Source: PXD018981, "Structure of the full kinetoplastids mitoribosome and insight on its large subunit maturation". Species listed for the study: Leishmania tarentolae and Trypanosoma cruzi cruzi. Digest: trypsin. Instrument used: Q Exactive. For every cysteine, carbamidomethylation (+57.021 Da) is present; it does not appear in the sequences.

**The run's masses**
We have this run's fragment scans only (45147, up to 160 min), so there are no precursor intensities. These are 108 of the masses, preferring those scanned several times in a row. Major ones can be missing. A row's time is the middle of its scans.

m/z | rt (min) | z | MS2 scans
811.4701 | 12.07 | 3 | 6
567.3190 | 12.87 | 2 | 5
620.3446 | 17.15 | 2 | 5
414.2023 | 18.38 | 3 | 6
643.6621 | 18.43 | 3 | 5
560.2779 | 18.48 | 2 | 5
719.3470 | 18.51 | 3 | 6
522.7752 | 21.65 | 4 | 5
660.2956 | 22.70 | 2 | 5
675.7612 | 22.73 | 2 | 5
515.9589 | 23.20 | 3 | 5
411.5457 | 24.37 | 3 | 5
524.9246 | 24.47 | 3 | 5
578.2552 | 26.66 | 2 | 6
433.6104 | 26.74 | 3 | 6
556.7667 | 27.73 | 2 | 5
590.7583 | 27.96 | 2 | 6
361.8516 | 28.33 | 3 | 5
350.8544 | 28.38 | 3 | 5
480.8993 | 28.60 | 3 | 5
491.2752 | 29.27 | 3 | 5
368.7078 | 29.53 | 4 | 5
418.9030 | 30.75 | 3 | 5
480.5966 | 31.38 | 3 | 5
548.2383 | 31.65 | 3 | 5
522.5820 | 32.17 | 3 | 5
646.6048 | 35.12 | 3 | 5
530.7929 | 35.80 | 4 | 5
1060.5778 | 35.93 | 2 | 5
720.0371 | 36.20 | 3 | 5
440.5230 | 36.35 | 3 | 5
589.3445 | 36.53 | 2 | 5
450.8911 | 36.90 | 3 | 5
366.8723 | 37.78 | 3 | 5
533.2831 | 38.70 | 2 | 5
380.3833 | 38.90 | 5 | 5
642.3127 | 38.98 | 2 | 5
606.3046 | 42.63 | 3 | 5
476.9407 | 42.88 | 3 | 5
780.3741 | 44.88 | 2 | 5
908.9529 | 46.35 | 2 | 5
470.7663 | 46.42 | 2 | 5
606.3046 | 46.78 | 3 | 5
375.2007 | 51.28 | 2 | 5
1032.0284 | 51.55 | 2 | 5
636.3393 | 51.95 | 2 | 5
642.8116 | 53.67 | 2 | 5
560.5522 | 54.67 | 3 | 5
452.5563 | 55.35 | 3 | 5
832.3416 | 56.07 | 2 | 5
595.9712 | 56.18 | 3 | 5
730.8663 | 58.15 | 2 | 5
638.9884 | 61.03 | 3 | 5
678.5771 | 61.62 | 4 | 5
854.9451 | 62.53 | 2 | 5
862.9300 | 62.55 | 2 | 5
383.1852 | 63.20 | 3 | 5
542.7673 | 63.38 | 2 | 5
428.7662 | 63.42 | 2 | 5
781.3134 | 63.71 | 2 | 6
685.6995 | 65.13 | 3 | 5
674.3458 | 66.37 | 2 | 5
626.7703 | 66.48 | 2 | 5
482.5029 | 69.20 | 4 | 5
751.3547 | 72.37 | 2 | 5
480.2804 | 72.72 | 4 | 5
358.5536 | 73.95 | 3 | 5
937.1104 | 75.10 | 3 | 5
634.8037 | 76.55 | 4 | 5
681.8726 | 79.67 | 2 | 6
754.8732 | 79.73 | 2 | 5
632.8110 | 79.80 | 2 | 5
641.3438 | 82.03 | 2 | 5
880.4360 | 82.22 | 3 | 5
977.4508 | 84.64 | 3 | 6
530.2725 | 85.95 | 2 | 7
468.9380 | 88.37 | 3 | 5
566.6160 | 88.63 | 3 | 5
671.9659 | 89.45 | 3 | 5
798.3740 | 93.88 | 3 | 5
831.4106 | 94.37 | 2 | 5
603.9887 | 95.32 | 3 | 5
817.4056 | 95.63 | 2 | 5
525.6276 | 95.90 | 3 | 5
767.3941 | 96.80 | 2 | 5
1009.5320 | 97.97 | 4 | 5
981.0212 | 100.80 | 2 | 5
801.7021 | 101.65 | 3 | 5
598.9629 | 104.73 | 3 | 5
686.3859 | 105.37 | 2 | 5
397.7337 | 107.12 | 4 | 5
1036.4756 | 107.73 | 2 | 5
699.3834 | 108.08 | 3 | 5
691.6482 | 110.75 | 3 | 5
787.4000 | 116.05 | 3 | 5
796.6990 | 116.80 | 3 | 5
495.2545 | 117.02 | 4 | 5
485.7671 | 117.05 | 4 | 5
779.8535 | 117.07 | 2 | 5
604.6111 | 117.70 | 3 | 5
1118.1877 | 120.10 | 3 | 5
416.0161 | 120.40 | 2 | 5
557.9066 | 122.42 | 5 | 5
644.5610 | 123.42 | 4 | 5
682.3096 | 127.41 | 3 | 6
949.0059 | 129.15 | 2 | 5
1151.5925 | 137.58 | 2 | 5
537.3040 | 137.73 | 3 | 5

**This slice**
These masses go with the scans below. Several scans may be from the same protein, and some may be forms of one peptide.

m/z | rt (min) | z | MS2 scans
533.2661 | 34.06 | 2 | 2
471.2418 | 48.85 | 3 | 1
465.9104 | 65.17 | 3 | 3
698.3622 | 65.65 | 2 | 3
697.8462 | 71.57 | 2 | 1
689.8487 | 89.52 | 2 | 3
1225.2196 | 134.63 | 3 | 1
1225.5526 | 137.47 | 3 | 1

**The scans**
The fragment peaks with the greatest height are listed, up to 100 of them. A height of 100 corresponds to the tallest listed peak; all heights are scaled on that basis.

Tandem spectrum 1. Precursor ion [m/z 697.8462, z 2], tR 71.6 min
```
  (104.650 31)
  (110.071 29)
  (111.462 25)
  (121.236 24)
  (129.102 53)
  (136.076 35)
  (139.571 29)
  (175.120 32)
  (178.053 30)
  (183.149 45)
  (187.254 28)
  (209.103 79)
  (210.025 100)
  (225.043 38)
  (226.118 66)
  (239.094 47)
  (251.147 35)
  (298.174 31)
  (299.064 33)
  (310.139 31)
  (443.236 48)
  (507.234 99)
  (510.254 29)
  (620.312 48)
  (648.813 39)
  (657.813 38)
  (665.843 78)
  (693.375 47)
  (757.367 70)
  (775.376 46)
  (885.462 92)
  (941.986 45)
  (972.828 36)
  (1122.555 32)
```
Fragment assignments: y1 +R at 175.120, y5 at 507.234, y6 +I at 620.312, y7 +H at 757.367, b3 +[Gln->pyro-Glu]-QTP at 310.139, b5 +LS at 510.254, b7 +QH at 775.376, y5-CH4SO at 443.236, y7-CH4SO at 693.375, p-CH4SO^2 at 665.843, internal PLS at 298.174, imm. H at 110.071
Candidates:
1. [Gln->pyro-Glu]-QTPLSQHIGAM[Oxidation]GR [firm]
Source protein: Uncharacterized protein (C3747_55g196c, A0A2V2WU19, Trypanosoma cruzi)

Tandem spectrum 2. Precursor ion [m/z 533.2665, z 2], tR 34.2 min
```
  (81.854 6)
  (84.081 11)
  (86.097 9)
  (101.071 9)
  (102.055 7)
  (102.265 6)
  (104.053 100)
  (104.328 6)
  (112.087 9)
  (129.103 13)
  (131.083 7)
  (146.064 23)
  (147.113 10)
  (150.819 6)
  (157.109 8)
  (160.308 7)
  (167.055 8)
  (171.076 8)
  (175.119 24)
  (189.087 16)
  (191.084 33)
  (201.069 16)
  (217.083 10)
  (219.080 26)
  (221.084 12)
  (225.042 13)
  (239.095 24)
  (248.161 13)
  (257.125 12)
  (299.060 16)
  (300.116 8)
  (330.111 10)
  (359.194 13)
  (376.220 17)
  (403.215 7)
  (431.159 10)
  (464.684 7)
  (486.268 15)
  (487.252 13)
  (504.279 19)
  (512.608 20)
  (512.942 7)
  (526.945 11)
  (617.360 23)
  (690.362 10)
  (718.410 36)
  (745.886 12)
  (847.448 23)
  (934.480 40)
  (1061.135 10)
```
Fragment assignments: y1 +K at 147.113, y2 +T at 248.161, y3 +Q at 376.220, y4 +Q at 504.279, y5 +I at 617.360, y6 +T at 718.410, y7 +E at 847.448, y8 +S at 934.480, b2 +MS at 219.080, y1-H2O at 129.103, y3-NH3 at 359.194, y4-H2O at 486.268, y4-NH3 at 487.252, b2-H2O at 201.069, b3-H2O at 330.111, b4-H2O at 431.159, a2 at 191.084, internal SE-CO at 189.087, internal SE at 217.083, internal QQ at 257.125, imm. K-NH3 at 84.081, imm. L/I at 86.097, imm. Q at 101.071, imm. E at 102.055, imm. M at 104.053
Candidates:
1. MSETIQQTK [firm]
Source protein: Uncharacterized protein (C3747_55g196c, A0A2V2WU19, Trypanosoma cruzi)

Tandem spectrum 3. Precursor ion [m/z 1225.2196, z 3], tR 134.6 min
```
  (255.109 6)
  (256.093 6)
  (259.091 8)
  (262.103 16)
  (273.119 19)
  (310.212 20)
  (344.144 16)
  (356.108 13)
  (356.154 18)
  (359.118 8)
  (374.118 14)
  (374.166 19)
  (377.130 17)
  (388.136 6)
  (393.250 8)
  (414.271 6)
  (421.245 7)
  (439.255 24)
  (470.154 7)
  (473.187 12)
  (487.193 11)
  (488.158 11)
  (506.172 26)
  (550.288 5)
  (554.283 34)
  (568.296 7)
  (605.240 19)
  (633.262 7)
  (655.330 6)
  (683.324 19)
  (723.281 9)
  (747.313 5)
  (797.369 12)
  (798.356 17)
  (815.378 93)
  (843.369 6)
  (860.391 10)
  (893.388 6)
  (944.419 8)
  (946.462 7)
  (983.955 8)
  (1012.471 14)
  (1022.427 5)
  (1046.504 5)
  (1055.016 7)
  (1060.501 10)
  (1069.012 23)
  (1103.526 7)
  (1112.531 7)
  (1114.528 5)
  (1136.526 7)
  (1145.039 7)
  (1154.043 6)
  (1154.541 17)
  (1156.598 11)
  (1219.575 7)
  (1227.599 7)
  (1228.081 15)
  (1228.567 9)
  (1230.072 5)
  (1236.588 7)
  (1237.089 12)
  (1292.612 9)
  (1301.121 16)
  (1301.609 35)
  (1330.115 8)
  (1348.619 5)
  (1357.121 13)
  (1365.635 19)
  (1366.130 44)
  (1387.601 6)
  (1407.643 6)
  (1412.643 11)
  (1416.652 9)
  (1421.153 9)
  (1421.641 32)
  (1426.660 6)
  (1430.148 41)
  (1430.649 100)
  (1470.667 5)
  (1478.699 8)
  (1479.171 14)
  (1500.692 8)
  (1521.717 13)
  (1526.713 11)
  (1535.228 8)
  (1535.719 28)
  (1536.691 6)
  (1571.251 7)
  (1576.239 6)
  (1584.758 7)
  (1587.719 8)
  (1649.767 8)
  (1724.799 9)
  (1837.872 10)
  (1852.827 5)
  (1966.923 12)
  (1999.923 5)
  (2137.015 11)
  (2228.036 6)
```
Fragment assignments: y2 +EN at 262.103, y3 +D at 377.130, y4 +E at 506.172, y5 +V at 605.240, y7 +PL at 815.378, y8 +E at 944.419, y24^2 at 1407.643, b3 +NSA at 273.119, b4 +T at 374.166, b6 +MQ at 633.262, b7 +N at 747.313, b8 +L at 860.391, b12 at 1387.601, b13 +L at 1500.692, b14 +S at 1587.719, b15 +H at 1724.799, b16 +I at 1837.872, b17 +E at 1966.923, b17^2 at 983.955, b18^2 +G at 1012.471, b19 +I at 2137.015, b19^2 at 1069.012, b20^2 +S at 1112.531, b22^2 +TF at 1236.588, b23^2 +E at 1301.121, b24^2 +E at 1365.635, b25^2 +E at 1430.148, b26^2 +P at 1478.699, b27^2 +L at 1535.228, b28^2 +V at 1584.758, y3-H2O at 359.118, y4-H2O at 488.158, y7-H2O at 797.369, y7-NH3 at 798.356, b3-H2O at 255.109, b3-NH3 at 256.093, b4-H2O at 356.154, b5-H2O at 487.193, b8-NH3 at 843.369, b19-NH3^2 at 1060.501, b20-H2O^2 at 1103.526, b21-H2O^2 at 1154.043, b21-NH3^2 at 1154.541, b22-H2O^2 at 1227.599, b22-NH3^2 at 1228.081, b23-NH3^2 at 1292.612, b24-NH3^2 at 1357.121, b25-H2O^2 at 1421.153, b25-NH3^2 at 1421.641, b27-NH3^2 at 1526.713, b28-NH3^2 at 1576.239, internal EE at 259.091, internal PLV at 310.212, internal VED at 344.144, internal EDE-H2O at 356.108, internal EDE at 374.118, internal EEE at 388.136, internal EPLV at 439.255, internal VEDE at 473.187, internal PLVED at 554.283, internal PLVEDE at 683.324, b22^2 M+1 at 1237.089, b24^2 M+1 at 1366.130, b25^2 M+1 at 1430.649, b27^2 M+1 at 1535.719
Candidates:
1. NSATMQNLFNEHLSHIEGISTFEEEPLVEDEN [firm]
Source protein: Uncharacterized protein (C3747_55g196c, A0A2V2WU19, Trypanosoma cruzi)

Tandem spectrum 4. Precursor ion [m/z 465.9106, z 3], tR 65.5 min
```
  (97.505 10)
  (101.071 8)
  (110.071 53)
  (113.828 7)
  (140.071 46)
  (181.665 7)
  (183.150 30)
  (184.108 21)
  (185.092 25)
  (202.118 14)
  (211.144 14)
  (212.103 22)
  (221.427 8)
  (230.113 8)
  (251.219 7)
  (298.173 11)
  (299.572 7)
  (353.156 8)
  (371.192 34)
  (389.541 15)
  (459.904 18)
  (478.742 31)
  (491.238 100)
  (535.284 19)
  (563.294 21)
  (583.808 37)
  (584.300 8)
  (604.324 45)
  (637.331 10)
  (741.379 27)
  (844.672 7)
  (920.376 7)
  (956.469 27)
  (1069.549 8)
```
Fragment assignments: y5 at 491.238, y6 +I at 604.324, y7 +H at 741.379, y7^2 at 371.192, y9 +SQ at 956.469, y9^2 at 478.742, y10 +L at 1069.549, y10^2 at 535.284, y11^2 +P at 583.808, y11^3 at 389.541, b2 +QT at 230.113, b2-H2O at 212.103, b6-H2O at 637.331, a1 at 101.071, a2 at 202.118, p-H2O^3 at 459.904, internal PL-CO at 183.150, internal PL at 211.144, internal PLS at 298.173, internal SQH at 353.156, internal PLSQH at 563.294, imm. H at 110.071
Candidates:
1. QTPLSQHIGAMGR [firm]
Source protein: Uncharacterized protein (C3747_55g196c, A0A2V2WU19, Trypanosoma cruzi)

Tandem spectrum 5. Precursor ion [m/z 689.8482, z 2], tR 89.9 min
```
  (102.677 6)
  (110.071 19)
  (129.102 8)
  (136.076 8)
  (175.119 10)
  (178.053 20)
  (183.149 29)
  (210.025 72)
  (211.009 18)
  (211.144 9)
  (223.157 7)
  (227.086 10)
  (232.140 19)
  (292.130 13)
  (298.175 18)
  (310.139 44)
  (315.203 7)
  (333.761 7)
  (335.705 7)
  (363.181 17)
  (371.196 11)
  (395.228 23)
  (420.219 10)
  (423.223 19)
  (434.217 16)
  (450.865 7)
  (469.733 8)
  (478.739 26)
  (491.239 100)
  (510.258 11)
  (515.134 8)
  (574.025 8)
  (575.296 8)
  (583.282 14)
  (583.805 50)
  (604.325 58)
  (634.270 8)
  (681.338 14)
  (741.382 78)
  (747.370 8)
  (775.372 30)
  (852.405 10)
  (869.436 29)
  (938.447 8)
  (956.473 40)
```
Relative to scan 1, this peptide measures about 16.00 Da lighter. Recurring here: scan 1's b3, b5, b7 and y1. Moved by the same mass: scan 1's y5 to 491.239, y6 to 604.325, y7 to 741.382.
Fragment assignments: y1 +R at 175.119, y2 +G at 232.140, y3 +M at 363.181, y4 +A at 434.217, y5 +G at 491.239, y6 +I at 604.325, y7 +H at 741.382, y7^2 at 371.196, y8 +Q at 869.436, y9 +S at 956.473, y9^2 at 478.739, y11^2 +PL at 583.805, b3 +[Gln->pyro-Glu]-QTP at 310.139, b4 +L at 423.223, b5 +S at 510.258, b7 +QH at 775.372, y8-NH3 at 852.405, y9-H2O^2 at 469.733, y11-NH3^2 at 575.296, b3-H2O at 292.130, a4 at 395.228, p-NH3^2 at 681.338, internal PL-CO at 183.149, internal PL at 211.144, internal PLS at 298.175, imm. H at 110.071
Candidates:
1. [Gln->pyro-Glu]-QTPLSQHIGAMGR [firm]
Source protein: Uncharacterized protein (C3747_55g196c, A0A2V2WU19, Trypanosoma cruzi)

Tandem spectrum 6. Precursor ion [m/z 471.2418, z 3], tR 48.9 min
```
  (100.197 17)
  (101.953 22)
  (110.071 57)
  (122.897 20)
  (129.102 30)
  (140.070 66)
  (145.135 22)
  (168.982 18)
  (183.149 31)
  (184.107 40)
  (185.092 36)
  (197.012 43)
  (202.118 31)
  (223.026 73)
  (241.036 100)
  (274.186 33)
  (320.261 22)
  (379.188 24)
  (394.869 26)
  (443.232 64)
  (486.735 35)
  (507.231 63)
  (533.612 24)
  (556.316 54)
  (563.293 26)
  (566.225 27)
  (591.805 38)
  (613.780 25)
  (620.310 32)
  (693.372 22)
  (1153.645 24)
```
Against scan 4, the neutral mass is about 15.99 Da heavier. Moved by the same mass, divided by the ion's charge: scan 4's y5 to 507.231, y6 to 620.310, y7^2 to 379.188, y9^2 to 486.735, y11^2 to 591.805.
Fragment assignments: y5 at 507.231, y6 +I at 620.310, y7^2 +H at 379.188, y9^2 +SQ at 486.735, y11^2 +PL at 591.805, y11^3 at 394.869, y5-CH4SO at 443.232, y6-CH4SO at 556.316, y7-CH4SO at 693.372, a2 at 202.118, internal PLSQH at 563.293, imm. H at 110.071
Candidates:
1. QTPLSQHIGAM[Oxidation]GR [good]
Source protein: Uncharacterized protein (C3747_55g196c, A0A2V2WU19, Trypanosoma cruzi)

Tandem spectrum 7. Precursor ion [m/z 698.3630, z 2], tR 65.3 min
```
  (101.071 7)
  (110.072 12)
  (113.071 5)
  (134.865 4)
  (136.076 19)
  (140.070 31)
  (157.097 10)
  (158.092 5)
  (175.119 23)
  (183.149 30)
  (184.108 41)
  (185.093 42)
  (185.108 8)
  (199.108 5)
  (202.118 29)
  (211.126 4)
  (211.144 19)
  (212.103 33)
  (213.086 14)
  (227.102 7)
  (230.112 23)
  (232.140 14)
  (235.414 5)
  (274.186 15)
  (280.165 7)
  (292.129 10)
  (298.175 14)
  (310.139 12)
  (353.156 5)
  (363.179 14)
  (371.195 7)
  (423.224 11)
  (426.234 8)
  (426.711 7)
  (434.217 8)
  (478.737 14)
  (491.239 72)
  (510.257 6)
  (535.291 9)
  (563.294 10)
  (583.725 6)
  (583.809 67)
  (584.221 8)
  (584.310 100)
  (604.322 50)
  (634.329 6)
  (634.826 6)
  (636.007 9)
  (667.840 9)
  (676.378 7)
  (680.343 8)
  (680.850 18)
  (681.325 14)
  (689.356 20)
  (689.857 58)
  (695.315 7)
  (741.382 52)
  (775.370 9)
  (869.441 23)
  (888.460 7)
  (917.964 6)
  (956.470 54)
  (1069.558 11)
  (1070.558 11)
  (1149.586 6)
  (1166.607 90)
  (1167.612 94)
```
The same neutral mass as scan 4, at another charge and at about the same time. The peaks in common include scan 4's y5, y6, y7, y7^2, y9, y9^2, y10 and y11^2.
Fragment assignments: y1 +R at 175.119, y2 +G at 232.140, y3 +M at 363.179, y4 +A at 434.217, y5 +G at 491.239, y6 +I at 604.322, y7 +H at 741.382, y7^2 at 371.195, y8 +Q at 869.441, y9 +S at 956.470, y9^2 at 478.737, y10 +L at 1069.558, y11 +P at 1166.607, y11^2 at 583.809, y12^2 +T at 634.329, b2 +QT at 230.112, y1-NH3 at 158.092, y8-NH3^2 at 426.711, y11-NH3 at 1149.586, b2-H2O at 212.103, b2-NH3 at 213.086, b3-NH3 at 310.139, b4-NH3 at 423.224, b5-NH3 at 510.257, b7-NH3 at 775.370, b8-NH3 at 888.460, a1 at 101.071, a2 at 202.118, p-H2O^2 at 689.356, p-NH3^2 at 689.857, internal PL-CO at 183.149, internal TP at 199.108, internal PL at 211.144, internal PLS-H2O at 280.165, internal PLS at 298.175, internal SQH at 353.156, internal PLSQ at 426.234, internal PLSQH at 563.294, internal PLSQHI at 676.378, imm. H at 110.072, y12^2 M+1 at 634.826, y10 M+1 at 1070.558, y11 M+1 at 1167.612
Candidates:
1. QTPLSQHIGAMGR [firm]
Source protein: Uncharacterized protein (C3747_55g196c, A0A2V2WU19, Trypanosoma cruzi)

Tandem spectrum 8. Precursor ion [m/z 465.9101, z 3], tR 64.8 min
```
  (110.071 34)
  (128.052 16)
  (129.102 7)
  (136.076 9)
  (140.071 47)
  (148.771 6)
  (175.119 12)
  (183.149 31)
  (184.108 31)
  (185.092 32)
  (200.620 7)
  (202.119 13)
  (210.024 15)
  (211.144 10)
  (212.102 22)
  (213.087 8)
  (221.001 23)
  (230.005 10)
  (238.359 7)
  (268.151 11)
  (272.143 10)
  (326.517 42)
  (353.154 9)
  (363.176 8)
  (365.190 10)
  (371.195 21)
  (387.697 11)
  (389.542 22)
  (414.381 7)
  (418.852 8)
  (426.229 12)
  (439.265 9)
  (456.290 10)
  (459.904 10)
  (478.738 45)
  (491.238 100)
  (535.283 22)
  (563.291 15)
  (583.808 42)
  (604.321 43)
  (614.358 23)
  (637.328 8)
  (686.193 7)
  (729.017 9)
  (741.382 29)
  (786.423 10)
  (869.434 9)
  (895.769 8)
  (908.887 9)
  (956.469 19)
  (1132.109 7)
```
Same precursor as scan 4. Shared peaks include that scan's y6, y7, y7^2, y9, y9^2, y10^2, y11^2 and y11^3.
Fragment assignments: y1 +R at 175.119, y3 +MG at 363.176, y5 +GA at 491.238, y6 +I at 604.321, y7 +H at 741.382, y7^2 at 371.195, y8 +Q at 869.434, y9 +S at 956.469, y9^2 at 478.738, y10^2 +L at 535.283, y11^2 +P at 583.808, y11^3 at 389.542, b2-H2O at 212.102, b2-NH3 at 213.087, b6-H2O at 637.328, b7-H2O^2 at 387.697, a2 at 202.119, p-H2O^3 at 459.904, internal PL-CO at 183.149, internal PL at 211.144, internal SQH at 353.154, internal PLSQH at 563.291, imm. H at 110.071
Candidates:
1. QTPLSQHIGAMGR [firm]
Source protein: Uncharacterized protein (C3747_55g196c, A0A2V2WU19, Trypanosoma cruzi)

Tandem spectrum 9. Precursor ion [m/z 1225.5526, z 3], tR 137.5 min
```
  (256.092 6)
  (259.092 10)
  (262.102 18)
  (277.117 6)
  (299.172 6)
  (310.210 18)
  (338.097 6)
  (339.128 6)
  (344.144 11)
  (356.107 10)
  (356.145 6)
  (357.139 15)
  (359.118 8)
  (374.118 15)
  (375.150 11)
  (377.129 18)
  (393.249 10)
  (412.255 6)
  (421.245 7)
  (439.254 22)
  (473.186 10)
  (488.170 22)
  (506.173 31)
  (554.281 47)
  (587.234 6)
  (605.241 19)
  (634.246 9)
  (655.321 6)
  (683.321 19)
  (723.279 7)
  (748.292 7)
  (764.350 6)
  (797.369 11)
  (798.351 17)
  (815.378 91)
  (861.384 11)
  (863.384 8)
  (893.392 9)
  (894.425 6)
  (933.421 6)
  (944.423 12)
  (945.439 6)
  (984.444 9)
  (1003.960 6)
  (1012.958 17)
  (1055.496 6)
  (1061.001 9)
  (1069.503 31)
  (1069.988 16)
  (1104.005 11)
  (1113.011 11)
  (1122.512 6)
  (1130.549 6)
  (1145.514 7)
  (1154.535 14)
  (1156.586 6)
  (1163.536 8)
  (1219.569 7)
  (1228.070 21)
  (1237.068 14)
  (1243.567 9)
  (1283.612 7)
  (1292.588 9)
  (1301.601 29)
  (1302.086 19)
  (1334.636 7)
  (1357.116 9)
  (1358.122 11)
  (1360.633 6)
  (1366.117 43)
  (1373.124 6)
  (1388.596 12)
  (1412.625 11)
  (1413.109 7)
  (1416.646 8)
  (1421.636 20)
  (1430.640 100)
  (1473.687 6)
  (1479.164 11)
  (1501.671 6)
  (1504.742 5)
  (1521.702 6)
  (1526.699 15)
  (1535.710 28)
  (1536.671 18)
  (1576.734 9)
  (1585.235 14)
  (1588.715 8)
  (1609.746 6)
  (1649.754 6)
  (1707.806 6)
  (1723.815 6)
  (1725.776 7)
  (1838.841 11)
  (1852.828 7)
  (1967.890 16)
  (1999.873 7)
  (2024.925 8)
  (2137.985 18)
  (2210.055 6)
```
Against scan 3, this peptide measures about 1.00 Da heavier. Shared peaks include that scan's y2, y3, y4, y5, y7 and y8. Moved by the same mass: that scan's b6 to 634.246, b8 to 861.384, b12 to 1388.596, b13 to 1501.671, b14 to 1588.715.
Fragment assignments: y2 +EN at 262.102, y3 +D at 377.129, y4 +E at 506.173, y5 +V at 605.241, y7 +PL at 815.378, y8 +E at 944.423, b4 at 375.150, b6 +MQ at 634.246, b7 +N at 748.292, b8 +L at 861.384, b12 at 1388.596, b13 +L at 1501.671, b14 +S at 1588.715, b15 +H at 1725.776, b15^2 at 863.384, b16 +I at 1838.841, b17 +E at 1967.890, b17^2 at 984.444, b18 +G at 2024.925, b18^2 at 1012.958, b19 +I at 2137.985, b19^2 at 1069.503, b20^2 +S at 1113.011, b21^2 +T at 1163.536, b22^2 +F at 1237.068, b23^2 +E at 1301.601, b24^2 +E at 1366.117, b25^2 +E at 1430.640, b26^2 +P at 1479.164, b27^2 +L at 1535.710, b28^2 +V at 1585.235, b29^2 +E at 1649.754, y3-H2O at 359.118, y4-H2O at 488.170, y5-H2O at 587.234, y7-H2O at 797.369, y7-NH3 at 798.351, b3-H2O at 256.092, b4-H2O at 357.139, b18-H2O^2 at 1003.960, b19-NH3^2 at 1061.001, b20-H2O^2 at 1104.005, b21-H2O^2 at 1154.535, b22-H2O^2 at 1228.070, b23-H2O^2 at 1292.588, b24-H2O^2 at 1357.116, b25-H2O^2 at 1421.636, b27-H2O^2 at 1526.699, b28-NH3^2 at 1576.734, internal EE at 259.092, internal FE at 277.117, internal PLV at 310.210, internal VED at 344.144, internal EDE-H2O at 356.107, internal EEP at 356.145, internal EDE at 374.118, internal EPLV at 439.254, internal VEDE at 473.186, internal PLVED at 554.281, internal PLVEDE at 683.321
Candidates:
1. N[Deamidated]SATMQNLFNEHLSHIEGISTFEEEPLVEDEN [good]
Source protein: Uncharacterized protein (C3747_55g196c, A0A2V2WU19, Trypanosoma cruzi)

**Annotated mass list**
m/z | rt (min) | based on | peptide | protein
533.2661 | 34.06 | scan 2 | MSETIQQTK | Uncharacterized protein (A0A2V2WU19)
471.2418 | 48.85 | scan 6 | QTPLSQHIGAM[Oxidation]GR | Uncharacterized protein (A0A2V2WU19)
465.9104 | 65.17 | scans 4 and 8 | QTPLSQHIGAMGR | Uncharacterized protein (A0A2V2WU19)
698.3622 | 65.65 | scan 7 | QTPLSQHIGAMGR | Uncharacterized protein (A0A2V2WU19)
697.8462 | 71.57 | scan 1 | [Gln->pyro-Glu]-QTPLSQHIGAM[Oxidation]GR | Uncharacterized protein (A0A2V2WU19)
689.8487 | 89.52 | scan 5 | [Gln->pyro-Glu]-QTPLSQHIGAMGR | Uncharacterized protein (A0A2V2WU19)
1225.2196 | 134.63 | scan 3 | NSATMQNLFNEHLSHIEGISTFEEEPLVEDEN | Uncharacterized protein (A0A2V2WU19)
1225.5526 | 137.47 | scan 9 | N[Deamidated]SATMQNLFNEHLSHIEGISTFEEEPLVEDEN | Uncharacterized protein (A0A2V2WU19)

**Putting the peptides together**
- Scans 1, 2, 3, 4, 5, 6, 7, 8 and 9: 3 peptides of Uncharacterized protein (C3747_55g196c, A0A2V2WU19, Trypanosoma cruzi). These scans cover residues 92-145 of its 145 residues.